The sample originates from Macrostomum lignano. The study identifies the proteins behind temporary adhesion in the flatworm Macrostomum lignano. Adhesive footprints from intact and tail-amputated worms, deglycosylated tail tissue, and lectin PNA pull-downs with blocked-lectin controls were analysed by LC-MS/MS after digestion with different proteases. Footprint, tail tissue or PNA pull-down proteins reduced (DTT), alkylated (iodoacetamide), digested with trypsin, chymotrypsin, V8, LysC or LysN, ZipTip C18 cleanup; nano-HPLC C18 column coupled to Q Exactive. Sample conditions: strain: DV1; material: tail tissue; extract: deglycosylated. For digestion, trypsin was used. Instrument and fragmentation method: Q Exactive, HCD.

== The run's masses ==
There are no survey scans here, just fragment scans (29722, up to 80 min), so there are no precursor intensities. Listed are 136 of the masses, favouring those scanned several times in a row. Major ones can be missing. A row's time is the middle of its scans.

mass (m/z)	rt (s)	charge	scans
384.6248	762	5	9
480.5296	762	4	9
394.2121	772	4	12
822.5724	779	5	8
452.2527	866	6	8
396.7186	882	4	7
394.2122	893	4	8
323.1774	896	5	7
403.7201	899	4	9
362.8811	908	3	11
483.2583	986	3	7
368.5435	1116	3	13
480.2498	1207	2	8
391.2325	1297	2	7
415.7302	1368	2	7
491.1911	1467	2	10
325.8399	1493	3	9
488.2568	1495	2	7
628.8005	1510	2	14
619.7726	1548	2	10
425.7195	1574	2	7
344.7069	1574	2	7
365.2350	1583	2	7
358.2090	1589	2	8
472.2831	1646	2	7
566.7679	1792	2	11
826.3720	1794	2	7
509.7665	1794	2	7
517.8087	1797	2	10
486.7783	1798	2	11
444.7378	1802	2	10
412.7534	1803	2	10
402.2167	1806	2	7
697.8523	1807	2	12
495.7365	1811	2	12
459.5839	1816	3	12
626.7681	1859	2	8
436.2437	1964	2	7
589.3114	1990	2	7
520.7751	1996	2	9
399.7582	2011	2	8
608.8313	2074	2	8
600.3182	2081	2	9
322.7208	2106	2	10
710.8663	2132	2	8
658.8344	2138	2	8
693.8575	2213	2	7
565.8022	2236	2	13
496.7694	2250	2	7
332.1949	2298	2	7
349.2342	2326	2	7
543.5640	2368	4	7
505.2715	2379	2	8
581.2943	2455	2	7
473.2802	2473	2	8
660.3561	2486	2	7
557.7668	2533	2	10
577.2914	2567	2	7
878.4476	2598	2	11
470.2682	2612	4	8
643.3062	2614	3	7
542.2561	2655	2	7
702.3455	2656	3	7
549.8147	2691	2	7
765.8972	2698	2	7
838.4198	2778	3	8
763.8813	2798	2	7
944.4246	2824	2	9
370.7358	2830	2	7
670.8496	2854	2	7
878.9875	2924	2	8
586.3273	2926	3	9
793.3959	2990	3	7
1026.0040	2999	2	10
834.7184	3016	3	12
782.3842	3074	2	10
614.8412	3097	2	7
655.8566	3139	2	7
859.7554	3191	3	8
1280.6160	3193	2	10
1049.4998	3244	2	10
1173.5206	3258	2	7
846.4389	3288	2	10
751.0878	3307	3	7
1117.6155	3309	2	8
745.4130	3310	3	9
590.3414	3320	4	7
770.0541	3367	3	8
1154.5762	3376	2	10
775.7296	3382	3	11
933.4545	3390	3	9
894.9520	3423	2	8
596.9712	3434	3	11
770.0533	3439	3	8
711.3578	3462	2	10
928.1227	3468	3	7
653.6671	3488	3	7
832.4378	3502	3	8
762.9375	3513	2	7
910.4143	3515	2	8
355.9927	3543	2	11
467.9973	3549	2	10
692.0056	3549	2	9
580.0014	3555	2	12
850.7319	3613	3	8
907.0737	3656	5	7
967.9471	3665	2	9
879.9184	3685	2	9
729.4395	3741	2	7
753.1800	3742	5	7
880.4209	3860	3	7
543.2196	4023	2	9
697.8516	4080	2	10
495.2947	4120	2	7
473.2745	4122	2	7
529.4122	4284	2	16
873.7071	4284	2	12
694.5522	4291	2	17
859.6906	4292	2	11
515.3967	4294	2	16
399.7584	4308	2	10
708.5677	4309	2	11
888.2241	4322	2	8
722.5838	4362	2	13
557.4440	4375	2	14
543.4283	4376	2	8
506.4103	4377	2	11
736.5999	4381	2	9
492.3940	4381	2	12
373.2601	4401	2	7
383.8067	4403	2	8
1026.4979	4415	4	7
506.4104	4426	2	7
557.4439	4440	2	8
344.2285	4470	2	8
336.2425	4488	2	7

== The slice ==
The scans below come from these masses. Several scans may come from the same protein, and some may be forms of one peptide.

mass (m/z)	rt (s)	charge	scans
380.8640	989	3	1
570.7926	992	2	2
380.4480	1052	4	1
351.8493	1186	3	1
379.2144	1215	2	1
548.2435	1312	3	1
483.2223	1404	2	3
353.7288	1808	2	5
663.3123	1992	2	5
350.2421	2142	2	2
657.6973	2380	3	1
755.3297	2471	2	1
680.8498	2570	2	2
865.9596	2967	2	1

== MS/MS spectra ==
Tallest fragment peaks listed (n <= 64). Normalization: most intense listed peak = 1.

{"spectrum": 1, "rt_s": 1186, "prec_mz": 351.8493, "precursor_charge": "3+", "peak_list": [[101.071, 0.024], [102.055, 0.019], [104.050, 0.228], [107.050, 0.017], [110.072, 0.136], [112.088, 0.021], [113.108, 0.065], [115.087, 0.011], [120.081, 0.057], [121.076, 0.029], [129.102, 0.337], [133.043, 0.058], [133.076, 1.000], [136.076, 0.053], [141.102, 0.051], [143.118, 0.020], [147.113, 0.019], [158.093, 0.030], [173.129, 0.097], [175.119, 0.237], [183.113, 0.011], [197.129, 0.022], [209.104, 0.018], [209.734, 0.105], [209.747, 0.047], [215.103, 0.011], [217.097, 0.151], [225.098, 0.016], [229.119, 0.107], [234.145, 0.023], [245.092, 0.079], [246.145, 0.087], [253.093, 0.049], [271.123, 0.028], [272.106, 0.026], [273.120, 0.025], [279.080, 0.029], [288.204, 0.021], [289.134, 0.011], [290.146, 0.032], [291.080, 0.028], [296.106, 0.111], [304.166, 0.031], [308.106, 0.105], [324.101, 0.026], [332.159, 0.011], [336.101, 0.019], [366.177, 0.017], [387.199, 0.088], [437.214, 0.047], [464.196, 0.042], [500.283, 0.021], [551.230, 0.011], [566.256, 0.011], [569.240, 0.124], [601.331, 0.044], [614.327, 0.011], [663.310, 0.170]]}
Assignments:
110.072	imm H
112.088	imm R-NH3
158.093	y(1)-NH3
173.129	a(2)
175.119	y(1)
183.113	b(2)-H2O
273.120	y(2)-NH3
290.146	y(2)
387.199	y(3)
500.283	y(4)
601.331	y(5)
Possible sequences:
1) TVDHTIPDR [0.99]

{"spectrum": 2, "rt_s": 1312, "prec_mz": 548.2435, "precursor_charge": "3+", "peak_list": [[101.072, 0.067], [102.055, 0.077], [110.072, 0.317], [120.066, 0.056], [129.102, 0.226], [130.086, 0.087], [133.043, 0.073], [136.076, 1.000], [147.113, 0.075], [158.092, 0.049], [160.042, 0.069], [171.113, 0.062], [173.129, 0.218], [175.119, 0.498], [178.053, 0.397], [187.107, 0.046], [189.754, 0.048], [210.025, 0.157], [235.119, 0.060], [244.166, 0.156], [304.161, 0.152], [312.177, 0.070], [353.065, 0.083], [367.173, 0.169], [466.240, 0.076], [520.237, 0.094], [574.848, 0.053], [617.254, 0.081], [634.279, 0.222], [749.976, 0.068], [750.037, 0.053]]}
Assignments:
101.072	imm Q
102.055	imm E
110.072	imm H
136.076	imm Y
158.092	y(1)-NH3
175.119	y(1)
304.161	y(2)
367.173	b(3)
466.240	b(4)
520.237	y(4)
617.254	y(5)-NH3
634.279	y(5)
Possible sequences:
1) TQHVYESYNSEER at M+1 [0.99]

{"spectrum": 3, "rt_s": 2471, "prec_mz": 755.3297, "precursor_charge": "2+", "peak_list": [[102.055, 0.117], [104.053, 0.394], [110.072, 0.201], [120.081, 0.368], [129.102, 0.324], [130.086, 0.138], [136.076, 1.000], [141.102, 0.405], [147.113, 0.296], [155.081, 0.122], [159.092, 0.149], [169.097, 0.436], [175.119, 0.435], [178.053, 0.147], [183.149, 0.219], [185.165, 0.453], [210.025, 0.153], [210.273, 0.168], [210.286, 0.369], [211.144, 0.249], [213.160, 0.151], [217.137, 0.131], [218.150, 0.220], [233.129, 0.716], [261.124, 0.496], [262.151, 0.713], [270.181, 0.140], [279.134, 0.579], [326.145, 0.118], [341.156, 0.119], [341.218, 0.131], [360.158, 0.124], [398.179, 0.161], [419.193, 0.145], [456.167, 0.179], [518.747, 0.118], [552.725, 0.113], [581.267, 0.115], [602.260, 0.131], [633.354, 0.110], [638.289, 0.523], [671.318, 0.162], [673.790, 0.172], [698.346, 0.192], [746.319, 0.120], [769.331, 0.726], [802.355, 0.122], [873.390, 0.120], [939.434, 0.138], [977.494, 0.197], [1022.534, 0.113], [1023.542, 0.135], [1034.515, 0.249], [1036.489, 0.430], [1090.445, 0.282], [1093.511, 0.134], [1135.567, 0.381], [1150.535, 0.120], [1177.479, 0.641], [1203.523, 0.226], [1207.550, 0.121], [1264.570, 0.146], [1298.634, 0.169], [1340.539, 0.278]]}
Assignments:
104.053	imm M
120.081	imm F
175.119	y(1)
262.151	y(2)
456.167	b(7)-H2O
518.747	y(10)++
581.267	y(5)
638.289	y(6)
769.331	y(7)
939.434	y(9)
1036.489	y(10)
1093.511	y(11)
1150.535	y(12)
1207.550	y(13)
1264.570	y(14)
Possible sequences:
1) GGMGGGGPGIMGGFDSR [0.90]
Likely also present: IPYTGPFTADEVAK (2+), giving y(1) 147.113, b(2) 211.144, y(2) 218.150, y(9) 977.494, y(10) 1034.515, y(11) 1135.567, y(12) 1298.634

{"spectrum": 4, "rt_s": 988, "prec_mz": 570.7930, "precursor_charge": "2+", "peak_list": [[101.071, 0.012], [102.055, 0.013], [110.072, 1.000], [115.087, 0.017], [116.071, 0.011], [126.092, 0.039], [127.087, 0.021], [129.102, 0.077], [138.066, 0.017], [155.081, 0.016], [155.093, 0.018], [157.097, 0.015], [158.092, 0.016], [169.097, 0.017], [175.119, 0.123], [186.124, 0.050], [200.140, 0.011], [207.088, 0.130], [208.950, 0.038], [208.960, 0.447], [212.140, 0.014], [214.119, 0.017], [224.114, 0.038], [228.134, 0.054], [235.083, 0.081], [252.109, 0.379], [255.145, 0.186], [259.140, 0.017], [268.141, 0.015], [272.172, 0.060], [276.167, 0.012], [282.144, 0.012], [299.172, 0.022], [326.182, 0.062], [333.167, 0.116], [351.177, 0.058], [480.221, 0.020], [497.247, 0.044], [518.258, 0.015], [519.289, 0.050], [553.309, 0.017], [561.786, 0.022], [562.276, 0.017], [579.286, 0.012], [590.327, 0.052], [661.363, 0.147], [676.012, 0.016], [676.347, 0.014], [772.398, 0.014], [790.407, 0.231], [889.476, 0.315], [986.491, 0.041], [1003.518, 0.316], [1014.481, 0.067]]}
Assignments:
102.055	imm E
110.072	imm H
129.102	int(GV-CO)
157.097	int(GV)
158.092	y(1)-NH3
175.119	y(1)
186.124	int(NV-CO)
214.119	int(NV)
224.114	a(2)
235.083	b(2)-NH3
252.109	b(2)
259.140	y(2)-NH3
276.167	y(2)
333.167	b(3)-H2O
351.177	b(3)
480.221	b(4)
519.289	y(5)
561.786	prec-H2O++
562.276	prec-NH3++
590.327	y(6)
661.363	y(7)
772.398	y(8)-H2O
790.407	y(8)
889.476	y(9)
986.491	y(10)-NH3
1003.518	y(10)
Possible sequences:
1) HNVEAASGVTR [0.99]

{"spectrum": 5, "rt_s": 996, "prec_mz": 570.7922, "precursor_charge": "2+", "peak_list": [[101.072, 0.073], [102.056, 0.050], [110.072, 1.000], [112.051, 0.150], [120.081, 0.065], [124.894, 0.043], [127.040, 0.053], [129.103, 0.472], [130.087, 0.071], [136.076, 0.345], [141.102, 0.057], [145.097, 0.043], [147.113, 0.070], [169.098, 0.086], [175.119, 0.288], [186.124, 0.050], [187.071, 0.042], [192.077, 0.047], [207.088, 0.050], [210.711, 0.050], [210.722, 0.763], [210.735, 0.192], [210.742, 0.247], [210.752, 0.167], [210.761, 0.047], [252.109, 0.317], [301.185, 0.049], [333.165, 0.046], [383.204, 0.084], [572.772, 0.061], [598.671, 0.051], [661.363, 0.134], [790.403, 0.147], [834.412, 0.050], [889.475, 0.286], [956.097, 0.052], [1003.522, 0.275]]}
The same precursor as scan 4 and at about the same time. The peaks in common include scan 4's b(2), y(1), y(7), y(8), y(9) and y(10).
Assignments:
102.056	imm E
110.072	imm H
175.119	y(1)
252.109	b(2)
333.165	b(3)-H2O
661.363	y(7)
790.403	y(8)
889.475	y(9)
1003.522	y(10)
Possible sequences:
1) HNVEAASGVTR [0.99]

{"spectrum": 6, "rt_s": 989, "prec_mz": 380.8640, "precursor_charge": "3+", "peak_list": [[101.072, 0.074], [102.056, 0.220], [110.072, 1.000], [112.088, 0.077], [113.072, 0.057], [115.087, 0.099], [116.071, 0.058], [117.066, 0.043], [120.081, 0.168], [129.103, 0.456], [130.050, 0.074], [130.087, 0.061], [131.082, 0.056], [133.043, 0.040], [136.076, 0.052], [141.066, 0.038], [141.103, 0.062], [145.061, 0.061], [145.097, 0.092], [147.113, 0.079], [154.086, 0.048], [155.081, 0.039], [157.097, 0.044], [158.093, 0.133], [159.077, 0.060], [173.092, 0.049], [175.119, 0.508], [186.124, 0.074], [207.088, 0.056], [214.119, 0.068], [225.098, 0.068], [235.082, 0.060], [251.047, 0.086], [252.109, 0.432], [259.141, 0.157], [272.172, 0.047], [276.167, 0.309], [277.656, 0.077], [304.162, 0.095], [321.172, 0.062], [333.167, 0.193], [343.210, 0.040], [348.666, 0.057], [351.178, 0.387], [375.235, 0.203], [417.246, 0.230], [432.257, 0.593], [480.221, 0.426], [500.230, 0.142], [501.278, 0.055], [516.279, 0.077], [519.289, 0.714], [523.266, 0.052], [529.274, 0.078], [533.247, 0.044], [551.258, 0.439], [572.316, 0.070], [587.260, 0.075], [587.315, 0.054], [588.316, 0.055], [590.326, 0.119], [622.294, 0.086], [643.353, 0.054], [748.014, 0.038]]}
Same neutral mass as scan 4, in a different charge state and at about the same time. Shared peaks include scan 4's b(2), b(3), b(4), y(1), y(2), y(5) and y(6).
Assignments:
102.056	imm E
110.072	imm H
112.088	imm R-NH3
117.066	int(SG-CO)
129.103	int(GV-CO)
131.082	int(AS-CO)
141.066	int(AS-H2O)
145.061	int(SG)
157.097	int(GV)
158.093	y(1)-NH3
159.077	int(AS)
175.119	y(1)
186.124	int(NV-CO)
214.119	int(NV)
235.082	b(2)-NH3
252.109	b(2)
259.141	y(2)-NH3
276.167	y(2)
333.167	b(3)-H2O
351.178	b(3)
375.235	y(3)
432.257	y(4)
480.221	b(4)
501.278	y(5)-H2O
519.289	y(5)
523.266	a(5)
533.247	b(5)-H2O
551.258	b(5)
572.316	y(6)-H2O
590.326	y(6)
622.294	b(6)
643.353	y(7)-H2O
Possible sequences:
1) HNVEAASGVTR [0.99]

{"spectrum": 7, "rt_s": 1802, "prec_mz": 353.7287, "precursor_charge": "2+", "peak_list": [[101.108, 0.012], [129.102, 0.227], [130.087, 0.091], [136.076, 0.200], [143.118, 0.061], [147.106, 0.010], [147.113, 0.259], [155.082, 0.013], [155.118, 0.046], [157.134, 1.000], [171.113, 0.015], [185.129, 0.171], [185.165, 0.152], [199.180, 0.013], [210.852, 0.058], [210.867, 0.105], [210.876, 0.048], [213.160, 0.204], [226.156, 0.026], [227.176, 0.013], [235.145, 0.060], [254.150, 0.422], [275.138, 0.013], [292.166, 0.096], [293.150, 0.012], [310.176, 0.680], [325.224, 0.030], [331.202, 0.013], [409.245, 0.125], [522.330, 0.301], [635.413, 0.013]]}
Assignments: no ion series assigned
Possible sequences: none found

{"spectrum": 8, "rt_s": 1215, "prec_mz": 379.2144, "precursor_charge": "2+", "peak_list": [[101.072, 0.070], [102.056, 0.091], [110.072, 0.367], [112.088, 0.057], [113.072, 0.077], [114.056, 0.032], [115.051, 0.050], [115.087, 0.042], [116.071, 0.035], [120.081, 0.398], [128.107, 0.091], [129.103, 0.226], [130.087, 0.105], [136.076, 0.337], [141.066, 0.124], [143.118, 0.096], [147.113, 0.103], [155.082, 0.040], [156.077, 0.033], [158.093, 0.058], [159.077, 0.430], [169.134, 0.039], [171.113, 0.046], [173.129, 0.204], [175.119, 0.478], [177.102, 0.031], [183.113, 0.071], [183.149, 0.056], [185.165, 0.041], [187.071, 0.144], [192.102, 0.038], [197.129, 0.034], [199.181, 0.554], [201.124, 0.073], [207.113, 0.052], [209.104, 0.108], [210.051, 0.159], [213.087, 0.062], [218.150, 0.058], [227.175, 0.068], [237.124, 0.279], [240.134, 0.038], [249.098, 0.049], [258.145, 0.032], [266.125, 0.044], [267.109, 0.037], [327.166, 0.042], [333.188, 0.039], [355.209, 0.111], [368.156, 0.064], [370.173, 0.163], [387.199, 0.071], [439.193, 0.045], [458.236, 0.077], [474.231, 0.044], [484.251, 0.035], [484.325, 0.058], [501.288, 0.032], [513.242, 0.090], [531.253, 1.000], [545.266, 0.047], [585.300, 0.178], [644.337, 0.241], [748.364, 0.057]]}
Assignments:
112.088	imm R-NH3
158.093	y(1)-NH3
175.119	y(1)
199.181	a(2)
227.175	b(2)
240.134	int(IGS-H2O)
258.145	int(IGS)
370.173	y(3)-NH3
387.199	y(3)
474.231	y(4)
513.242	y(5)-H2O
531.253	y(5)
644.337	y(6)
Possible sequences:
1) IIGSPDR [0.90]
Likely also present: DAVTYTEHAK (3+), giving y(1) 147.113, b(2) 187.071, y(2) 218.150, y(3) 355.209, y(4) 484.251, y(5) 585.300, y(6) 748.364

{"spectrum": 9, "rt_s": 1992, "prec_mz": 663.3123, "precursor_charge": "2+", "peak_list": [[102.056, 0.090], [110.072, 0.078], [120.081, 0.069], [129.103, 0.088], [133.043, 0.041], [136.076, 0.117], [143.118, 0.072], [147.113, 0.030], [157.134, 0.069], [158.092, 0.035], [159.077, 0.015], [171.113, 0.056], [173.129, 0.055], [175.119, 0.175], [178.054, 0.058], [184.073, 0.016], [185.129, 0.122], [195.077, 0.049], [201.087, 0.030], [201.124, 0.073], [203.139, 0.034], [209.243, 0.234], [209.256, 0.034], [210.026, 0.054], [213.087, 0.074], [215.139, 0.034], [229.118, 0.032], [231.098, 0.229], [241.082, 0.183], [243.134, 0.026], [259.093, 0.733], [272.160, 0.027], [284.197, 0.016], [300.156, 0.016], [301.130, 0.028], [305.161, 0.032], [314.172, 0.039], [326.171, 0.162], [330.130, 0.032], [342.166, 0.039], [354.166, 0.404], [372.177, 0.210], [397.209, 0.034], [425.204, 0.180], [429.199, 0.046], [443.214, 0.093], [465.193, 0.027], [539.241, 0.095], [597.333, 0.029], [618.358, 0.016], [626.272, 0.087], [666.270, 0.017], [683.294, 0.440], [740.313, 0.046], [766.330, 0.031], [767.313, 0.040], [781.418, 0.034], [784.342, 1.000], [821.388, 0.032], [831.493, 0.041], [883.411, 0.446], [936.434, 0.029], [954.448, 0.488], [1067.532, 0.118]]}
Assignments:
102.056	a(1)
120.081	imm F
133.043	imm C(cam)
143.118	int(AV-CO)
157.134	int(IA-CO)
158.092	y(1)-NH3
159.077	int(TG)
171.113	int(AV)
173.129	int(VT-CO)
175.119	y(1)
185.129	int(IA)
201.124	int(VT)
215.139	int(EI-CO)
231.098	a(2)
241.082	b(2)-H2O
243.134	int(EI)
259.093	b(2)
272.160	int(AVT)
284.197	int(IAV)
305.161	y(2)-NH3
314.172	int(EIA)
354.166	b(3)-H2O
372.177	b(3)
425.204	b(4)-H2O
443.214	b(4)
465.193	y(3)-NH3
539.241	y(4)
626.272	y(5)
666.270	y(6)-NH3
683.294	y(6)
766.330	y(7)-H2O
767.313	y(7)-NH3
784.342	y(7)
883.411	y(8)
936.434	y(9)-H2O
954.448	y(9)
1067.532	y(10)
Possible sequences:
1) EEIAVTGSGC(cam)FR [0.99]

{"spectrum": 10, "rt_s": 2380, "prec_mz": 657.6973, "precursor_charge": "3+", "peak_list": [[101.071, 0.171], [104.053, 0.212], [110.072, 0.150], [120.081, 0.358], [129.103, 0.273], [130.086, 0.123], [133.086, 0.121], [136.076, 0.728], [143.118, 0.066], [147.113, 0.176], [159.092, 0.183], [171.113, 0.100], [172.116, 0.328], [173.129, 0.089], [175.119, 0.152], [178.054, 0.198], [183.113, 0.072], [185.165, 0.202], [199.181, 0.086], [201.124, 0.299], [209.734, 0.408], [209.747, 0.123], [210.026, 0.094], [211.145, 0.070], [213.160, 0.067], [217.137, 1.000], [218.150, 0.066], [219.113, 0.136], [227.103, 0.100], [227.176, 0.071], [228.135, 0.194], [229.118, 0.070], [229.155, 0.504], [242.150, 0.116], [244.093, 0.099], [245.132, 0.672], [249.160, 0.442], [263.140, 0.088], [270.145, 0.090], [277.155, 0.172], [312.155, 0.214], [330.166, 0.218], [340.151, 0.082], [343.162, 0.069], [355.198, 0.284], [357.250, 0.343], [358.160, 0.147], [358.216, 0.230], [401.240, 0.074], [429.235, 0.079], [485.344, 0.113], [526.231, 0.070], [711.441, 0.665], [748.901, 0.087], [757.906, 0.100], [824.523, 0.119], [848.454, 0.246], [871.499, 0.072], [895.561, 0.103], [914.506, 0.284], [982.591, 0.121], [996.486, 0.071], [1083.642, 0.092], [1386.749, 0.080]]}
Assignments:
101.071	imm Q
104.053	imm M
129.103	y(1)-H2O
130.086	y(1)-NH3
147.113	y(1)
217.137	a(2)
245.132	b(2)
343.162	int(VQD)
355.198	int(PEK)
357.250	y(3)
358.216	b(3)
485.344	y(4)
711.441	y(6)
748.901	y(14)-H2O++
757.906	y(14)++
824.523	y(7)
895.561	y(8)
982.591	y(9)
1083.642	y(10)
1386.749	y(13)
Possible sequences:
1) MLLVQDSTTSALPEKPLK [0.99]

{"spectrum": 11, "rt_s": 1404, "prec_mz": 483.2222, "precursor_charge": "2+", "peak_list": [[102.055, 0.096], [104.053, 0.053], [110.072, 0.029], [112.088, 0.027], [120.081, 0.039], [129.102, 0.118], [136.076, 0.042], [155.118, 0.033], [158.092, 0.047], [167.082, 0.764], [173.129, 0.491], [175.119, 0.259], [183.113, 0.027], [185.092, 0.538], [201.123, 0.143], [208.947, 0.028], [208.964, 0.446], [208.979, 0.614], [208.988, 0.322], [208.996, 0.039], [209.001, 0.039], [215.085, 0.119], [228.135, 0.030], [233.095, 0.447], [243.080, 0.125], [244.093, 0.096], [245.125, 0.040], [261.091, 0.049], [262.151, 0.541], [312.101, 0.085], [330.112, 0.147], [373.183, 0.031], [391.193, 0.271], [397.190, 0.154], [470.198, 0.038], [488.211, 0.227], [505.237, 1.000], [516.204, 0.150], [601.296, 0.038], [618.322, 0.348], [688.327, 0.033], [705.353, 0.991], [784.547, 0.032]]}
Assignments:
102.055	a(1)
104.053	imm M
112.088	imm R-NH3
158.092	y(1)-NH3
173.129	int(SL-CO)
175.119	y(1)
183.113	int(SL-H2O)
201.123	int(SL)
228.135	int(LN)
233.095	a(2)
243.080	b(2)-H2O
244.093	int(NE)
245.125	y(2)-NH3
261.091	b(2)
262.151	y(2)
330.112	b(3)-H2O
373.183	y(3)-H2O
391.193	y(3)
488.211	y(4)-NH3
505.237	y(4)
601.296	y(5)-NH3
618.322	y(5)
688.327	y(6)-NH3
705.353	y(6)
Possible sequences:
1) EMSLNESR [0.50]
2) EMSINESR [0.50]

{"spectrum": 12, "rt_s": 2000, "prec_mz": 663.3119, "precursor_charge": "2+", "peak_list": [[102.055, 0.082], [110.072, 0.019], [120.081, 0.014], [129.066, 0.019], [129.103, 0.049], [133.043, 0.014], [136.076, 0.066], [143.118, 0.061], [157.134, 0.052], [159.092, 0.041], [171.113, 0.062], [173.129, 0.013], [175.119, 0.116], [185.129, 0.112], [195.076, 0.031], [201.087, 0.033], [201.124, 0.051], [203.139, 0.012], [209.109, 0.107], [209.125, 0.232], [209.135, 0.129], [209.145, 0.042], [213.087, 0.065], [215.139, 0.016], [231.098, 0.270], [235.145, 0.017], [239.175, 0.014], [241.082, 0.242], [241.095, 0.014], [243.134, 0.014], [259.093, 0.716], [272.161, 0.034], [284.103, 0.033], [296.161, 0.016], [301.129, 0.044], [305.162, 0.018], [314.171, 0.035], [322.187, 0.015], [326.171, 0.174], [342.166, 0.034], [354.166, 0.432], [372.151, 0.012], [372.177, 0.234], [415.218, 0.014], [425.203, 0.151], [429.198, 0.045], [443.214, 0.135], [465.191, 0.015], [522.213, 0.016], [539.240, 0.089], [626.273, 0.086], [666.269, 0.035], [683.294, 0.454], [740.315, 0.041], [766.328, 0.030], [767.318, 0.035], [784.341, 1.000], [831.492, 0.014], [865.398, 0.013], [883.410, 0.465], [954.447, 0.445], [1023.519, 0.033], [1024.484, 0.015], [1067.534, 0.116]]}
Same precursor as scan 9 and at about the same time. Recurring here: scan 9's y(1), y(4), y(5), y(6), y(7), y(8), y(9) and y(10).
Assignments:
102.055	a(1)
120.081	imm F
133.043	imm C(cam)
143.118	int(AV-CO)
157.134	int(IA-CO)
171.113	int(AV)
173.129	int(VT-CO)
175.119	y(1)
185.129	int(IA)
201.124	int(VT)
215.139	int(EI-CO)
231.098	a(2)
241.082	b(2)-H2O
243.134	int(EI)
259.093	b(2)
272.161	int(AVT)
296.161	int(EIA-H2O)
305.162	y(2)-NH3
314.171	int(EIA)
322.187	y(2)
354.166	b(3)-H2O
372.177	b(3)
415.218	a(4)
425.203	b(4)-H2O
443.214	b(4)
465.191	y(3)-NH3
522.213	y(4)-NH3
539.240	y(4)
626.273	y(5)
666.269	y(6)-NH3
683.294	y(6)
766.328	y(7)-H2O
767.318	y(7)-NH3
784.341	y(7)
865.398	y(8)-H2O
883.410	y(8)
954.447	y(9)
1067.534	y(10)
Possible sequences:
1) EEIAVTGSGC(cam)FR [0.99]

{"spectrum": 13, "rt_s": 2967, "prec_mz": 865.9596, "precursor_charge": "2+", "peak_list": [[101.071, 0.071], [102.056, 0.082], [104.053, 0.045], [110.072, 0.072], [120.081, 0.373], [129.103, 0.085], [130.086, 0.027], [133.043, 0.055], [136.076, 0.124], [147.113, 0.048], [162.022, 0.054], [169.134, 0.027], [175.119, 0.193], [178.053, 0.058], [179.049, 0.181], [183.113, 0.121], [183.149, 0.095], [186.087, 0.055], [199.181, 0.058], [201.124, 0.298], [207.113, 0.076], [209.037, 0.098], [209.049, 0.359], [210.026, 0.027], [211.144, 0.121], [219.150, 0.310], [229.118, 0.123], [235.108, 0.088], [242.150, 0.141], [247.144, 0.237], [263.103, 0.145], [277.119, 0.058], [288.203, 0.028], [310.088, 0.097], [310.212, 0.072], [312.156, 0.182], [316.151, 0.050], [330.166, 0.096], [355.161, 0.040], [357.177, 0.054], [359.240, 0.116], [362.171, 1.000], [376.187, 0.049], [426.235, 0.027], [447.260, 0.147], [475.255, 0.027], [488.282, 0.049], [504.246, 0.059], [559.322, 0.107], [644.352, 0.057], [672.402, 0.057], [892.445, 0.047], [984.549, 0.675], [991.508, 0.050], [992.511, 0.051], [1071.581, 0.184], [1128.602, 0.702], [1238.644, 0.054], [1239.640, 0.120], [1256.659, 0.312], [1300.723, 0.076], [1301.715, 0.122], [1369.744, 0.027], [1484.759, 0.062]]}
Assignments:
101.071	imm Q
102.056	imm E
120.081	imm F
175.119	y(1)
186.087	int(QG)
201.124	int(DI-CO)
219.150	a(2)
229.118	int(DI)
235.108	int(FD-CO)
242.150	int(IQ)
247.144	b(2)
263.103	int(FD)
288.203	y(2)
357.177	int(DIQ)
359.240	y(3)
362.171	b(3)
376.187	int(FDI)
426.235	int(PSQI)
447.260	a(4)
475.255	b(4)
488.282	y(4)
504.246	int(FDIQ)
559.322	y(5)
672.402	y(6)
984.549	y(9)
1071.581	y(10)
1128.602	y(11)
1238.644	y(12)-H2O
1239.640	y(12)-NH3
1256.659	y(12)
1369.744	y(13)
1484.759	y(14)
Possible sequences:
1) VFDIQGSPSQIAEAIR [0.99]

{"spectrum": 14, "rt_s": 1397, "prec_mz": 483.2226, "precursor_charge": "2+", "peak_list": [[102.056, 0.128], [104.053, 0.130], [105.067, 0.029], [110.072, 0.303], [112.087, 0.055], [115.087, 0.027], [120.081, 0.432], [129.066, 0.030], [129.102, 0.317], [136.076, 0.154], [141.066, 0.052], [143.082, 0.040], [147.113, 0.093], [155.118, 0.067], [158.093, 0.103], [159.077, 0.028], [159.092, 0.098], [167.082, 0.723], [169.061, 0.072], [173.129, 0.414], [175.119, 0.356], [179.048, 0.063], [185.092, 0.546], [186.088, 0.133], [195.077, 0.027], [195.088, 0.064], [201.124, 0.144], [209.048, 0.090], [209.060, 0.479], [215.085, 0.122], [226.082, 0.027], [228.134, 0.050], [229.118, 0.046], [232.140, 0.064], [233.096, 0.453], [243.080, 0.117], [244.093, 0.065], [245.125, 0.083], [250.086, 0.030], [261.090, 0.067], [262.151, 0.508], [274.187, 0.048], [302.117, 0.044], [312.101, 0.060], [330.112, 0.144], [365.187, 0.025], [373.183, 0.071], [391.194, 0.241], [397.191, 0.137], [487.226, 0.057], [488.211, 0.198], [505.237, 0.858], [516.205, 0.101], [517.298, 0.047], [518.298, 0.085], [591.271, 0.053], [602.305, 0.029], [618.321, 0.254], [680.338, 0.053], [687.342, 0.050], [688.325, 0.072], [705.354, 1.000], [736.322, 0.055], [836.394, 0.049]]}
Assignments:
102.056	a(1)
104.053	imm M
112.087	imm R-NH3
158.093	y(1)-NH3
173.129	int(SL-CO)
175.119	y(1)
201.124	int(SL)
226.082	int(NE-H2O)
228.134	int(LN)
233.096	a(2)
243.080	b(2)-H2O
244.093	int(NE)
245.125	y(2)-NH3
261.090	b(2)
262.151	y(2)
330.112	b(3)-H2O
373.183	y(3)-H2O
391.194	y(3)
487.226	y(4)-H2O
488.211	y(4)-NH3
505.237	y(4)
618.321	y(5)
687.342	y(6)-H2O
688.325	y(6)-NH3
705.354	y(6)
836.394	y(7)
Possible sequences:
1) EMSLNESR [0.50]
2) EMSINESR [0.50]

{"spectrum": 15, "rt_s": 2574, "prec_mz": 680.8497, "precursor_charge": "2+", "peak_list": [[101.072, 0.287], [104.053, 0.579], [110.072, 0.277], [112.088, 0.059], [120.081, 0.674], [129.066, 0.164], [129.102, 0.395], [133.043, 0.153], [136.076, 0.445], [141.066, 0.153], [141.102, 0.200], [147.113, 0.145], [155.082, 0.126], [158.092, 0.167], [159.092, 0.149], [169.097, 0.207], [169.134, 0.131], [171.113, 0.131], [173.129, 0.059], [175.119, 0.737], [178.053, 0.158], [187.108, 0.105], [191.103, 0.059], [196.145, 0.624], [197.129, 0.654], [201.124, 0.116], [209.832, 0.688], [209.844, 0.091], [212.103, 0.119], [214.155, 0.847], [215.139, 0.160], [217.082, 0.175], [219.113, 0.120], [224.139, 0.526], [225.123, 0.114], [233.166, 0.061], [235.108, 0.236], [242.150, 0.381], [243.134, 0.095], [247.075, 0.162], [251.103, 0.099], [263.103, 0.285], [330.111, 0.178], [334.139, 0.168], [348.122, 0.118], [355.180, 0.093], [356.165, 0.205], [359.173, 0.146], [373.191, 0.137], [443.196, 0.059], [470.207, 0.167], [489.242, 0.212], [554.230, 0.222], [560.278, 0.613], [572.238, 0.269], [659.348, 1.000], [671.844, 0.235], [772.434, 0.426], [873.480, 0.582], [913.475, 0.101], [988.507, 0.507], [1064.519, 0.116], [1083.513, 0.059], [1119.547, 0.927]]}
Assignments:
101.072	a(1)
104.053	imm M
112.088	imm R-NH3
158.092	y(1)-NH3
171.113	int(VA)
175.119	y(1)
197.129	int(TI-H2O)
214.155	a(2)
215.139	int(TI)
217.082	int(DT)
224.139	b(2)-H2O
225.123	b(2)-NH3
242.150	b(2)
247.075	int(MD)
330.111	int(MDT-H2O)
348.122	int(MDT)
355.180	b(3)-H2O
356.165	b(3)-NH3
373.191	b(3)
470.207	b(4)-H2O
489.242	y(4)
560.278	y(5)
572.238	b(5)-NH3
659.348	y(6)
671.844	prec-H2O++
772.434	y(7)
873.480	y(8)
988.507	y(9)
1119.547	y(10)
Possible sequences:
1) QLMDTIVANAER [0.99]

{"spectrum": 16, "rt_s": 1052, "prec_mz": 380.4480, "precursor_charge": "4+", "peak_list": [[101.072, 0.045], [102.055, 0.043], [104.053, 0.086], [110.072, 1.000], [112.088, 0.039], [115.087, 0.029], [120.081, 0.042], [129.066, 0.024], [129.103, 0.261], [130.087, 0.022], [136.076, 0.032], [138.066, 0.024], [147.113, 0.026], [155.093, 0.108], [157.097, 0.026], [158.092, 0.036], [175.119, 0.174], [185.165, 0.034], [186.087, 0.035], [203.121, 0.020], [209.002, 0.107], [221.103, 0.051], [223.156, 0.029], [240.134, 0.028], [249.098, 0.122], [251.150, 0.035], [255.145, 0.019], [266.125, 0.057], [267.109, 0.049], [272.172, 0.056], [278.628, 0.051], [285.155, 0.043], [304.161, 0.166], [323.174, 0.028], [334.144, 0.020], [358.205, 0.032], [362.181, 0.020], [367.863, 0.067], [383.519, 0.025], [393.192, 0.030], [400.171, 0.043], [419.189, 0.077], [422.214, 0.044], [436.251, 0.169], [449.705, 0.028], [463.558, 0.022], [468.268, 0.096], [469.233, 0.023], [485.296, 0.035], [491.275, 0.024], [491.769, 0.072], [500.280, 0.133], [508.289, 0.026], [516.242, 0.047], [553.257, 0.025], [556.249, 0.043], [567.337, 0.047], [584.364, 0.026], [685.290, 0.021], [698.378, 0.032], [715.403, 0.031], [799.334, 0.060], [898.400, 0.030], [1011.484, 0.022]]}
Assignments:
102.055	imm E
110.072	imm H
112.088	imm R-NH3
158.092	y(1)-NH3
175.119	y(1)
186.087	y(4)+++
223.156	int(HL-CO)
249.098	int(EH-H2O)
251.150	int(HL)
267.109	int(EH)
278.628	y(4)++
304.161	y(2)
334.144	y(5)-H2O++
383.519	y(9)+++
400.171	y(6)++
419.189	y(3)
449.705	y(7)++
469.233	y(11)+++
508.289	b(4)
556.249	y(4)
685.290	y(5)
799.334	y(6)
898.400	y(7)
1011.484	y(8)
Possible sequences:
1) LKEHLVNEHDER [0.99]

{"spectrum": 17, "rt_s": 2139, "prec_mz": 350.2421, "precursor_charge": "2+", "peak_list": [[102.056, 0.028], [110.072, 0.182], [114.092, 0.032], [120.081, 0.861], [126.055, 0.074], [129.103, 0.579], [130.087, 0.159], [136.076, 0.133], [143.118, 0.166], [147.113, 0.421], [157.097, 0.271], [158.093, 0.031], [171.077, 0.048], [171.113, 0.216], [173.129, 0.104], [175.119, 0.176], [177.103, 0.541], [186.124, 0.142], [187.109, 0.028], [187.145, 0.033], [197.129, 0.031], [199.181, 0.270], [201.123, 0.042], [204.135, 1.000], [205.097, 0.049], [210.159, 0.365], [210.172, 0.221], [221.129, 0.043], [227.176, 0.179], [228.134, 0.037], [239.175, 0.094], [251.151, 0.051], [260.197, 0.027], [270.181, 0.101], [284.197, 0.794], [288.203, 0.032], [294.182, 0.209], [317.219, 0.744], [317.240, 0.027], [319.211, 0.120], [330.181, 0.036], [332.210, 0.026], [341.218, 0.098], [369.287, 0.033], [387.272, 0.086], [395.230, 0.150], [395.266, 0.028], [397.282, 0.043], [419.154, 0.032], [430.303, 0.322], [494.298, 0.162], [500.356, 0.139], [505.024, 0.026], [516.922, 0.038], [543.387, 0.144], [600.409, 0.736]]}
Assignments:
129.103	a(2)
130.087	y(1)-NH3
143.118	int(GL-CO)
147.113	y(1)
157.097	b(2)
171.113	int(GL)
186.124	y(2)-H2O
187.109	y(2)-NH3
199.181	int(LL-CO)
204.135	y(2)
227.176	int(LL)
270.181	b(3)
284.197	int(GLL)
317.219	y(3)
397.282	int(GLLI)
430.303	y(4)
543.387	y(5)
600.409	y(6)
Possible sequences:
1) VGLLIGK [0.99]

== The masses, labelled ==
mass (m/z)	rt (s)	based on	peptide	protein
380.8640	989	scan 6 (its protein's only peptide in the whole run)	HNVEAASGVTR	Mitochondria-eating protein (A0A1I8F4H8) (rests on one peptide)
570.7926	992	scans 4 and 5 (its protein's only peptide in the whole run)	HNVEAASGVTR	Mitochondria-eating protein (A0A1I8F4H8) (rests on one peptide)
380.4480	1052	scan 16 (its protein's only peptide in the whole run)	LKEHLVNEHDER	C-type lectin domain-containing protein (A0A1I8IMI4) (rests on one peptide)
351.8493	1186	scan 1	TVDHTIPDR	a variant or close relative of KH domain-containing protein (A0A1I8I9T4)
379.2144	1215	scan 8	IIGSPDR	KH domain-containing protein (A0A1I8I9T4)
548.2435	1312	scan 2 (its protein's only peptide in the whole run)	TQHVYESYNSEER at M+1	Mitochondria-eating protein (A0A1I8F4H8) (rests on one peptide)
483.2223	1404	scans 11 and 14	EMSLNESR (I or L uncertain)	RNase H domain-containing protein (A0A1I8I886)
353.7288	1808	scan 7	not assigned	-
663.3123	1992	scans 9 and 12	EEIAVTGSGC(cam)FR	RNase H domain-containing protein (A0A1I8I886)
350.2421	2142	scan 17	VGLLIGK	KH domain-containing protein (A0A1I8I9T4)
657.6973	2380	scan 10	MLLVQDSTTSALPEKPLK	KH domain-containing protein (A0A1I8I9T4)
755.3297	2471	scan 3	GGMGGGGPGIMGGFDSR	KH domain-containing protein (A0A1I8I9T4)
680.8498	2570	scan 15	QLMDTIVANAER	KH domain-containing protein (A0A1I8I9T4)
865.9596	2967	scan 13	VFDIQGSPSQIAEAIR	KH domain-containing protein (A0A1I8I9T4)

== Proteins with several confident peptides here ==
- Scans 1, 3, 8, 10, 13, 15 and 17: 7 peptides of KH domain-containing protein (A0A1I8I9T4) or of its close relatives.
- Scans 2, 4, 5 and 6: 2 peptides of Mitochondria-eating protein (A0A1I8F4H8). These scans cover residues 309-321 and 431-441 of its 506 residues.
- Scans 9, 11, 12 and 14: 2 peptides of RNase H domain-containing protein (A0A1I8I886). These scans cover residues 2796-2807 and 2856-2863 of its 4429 residues.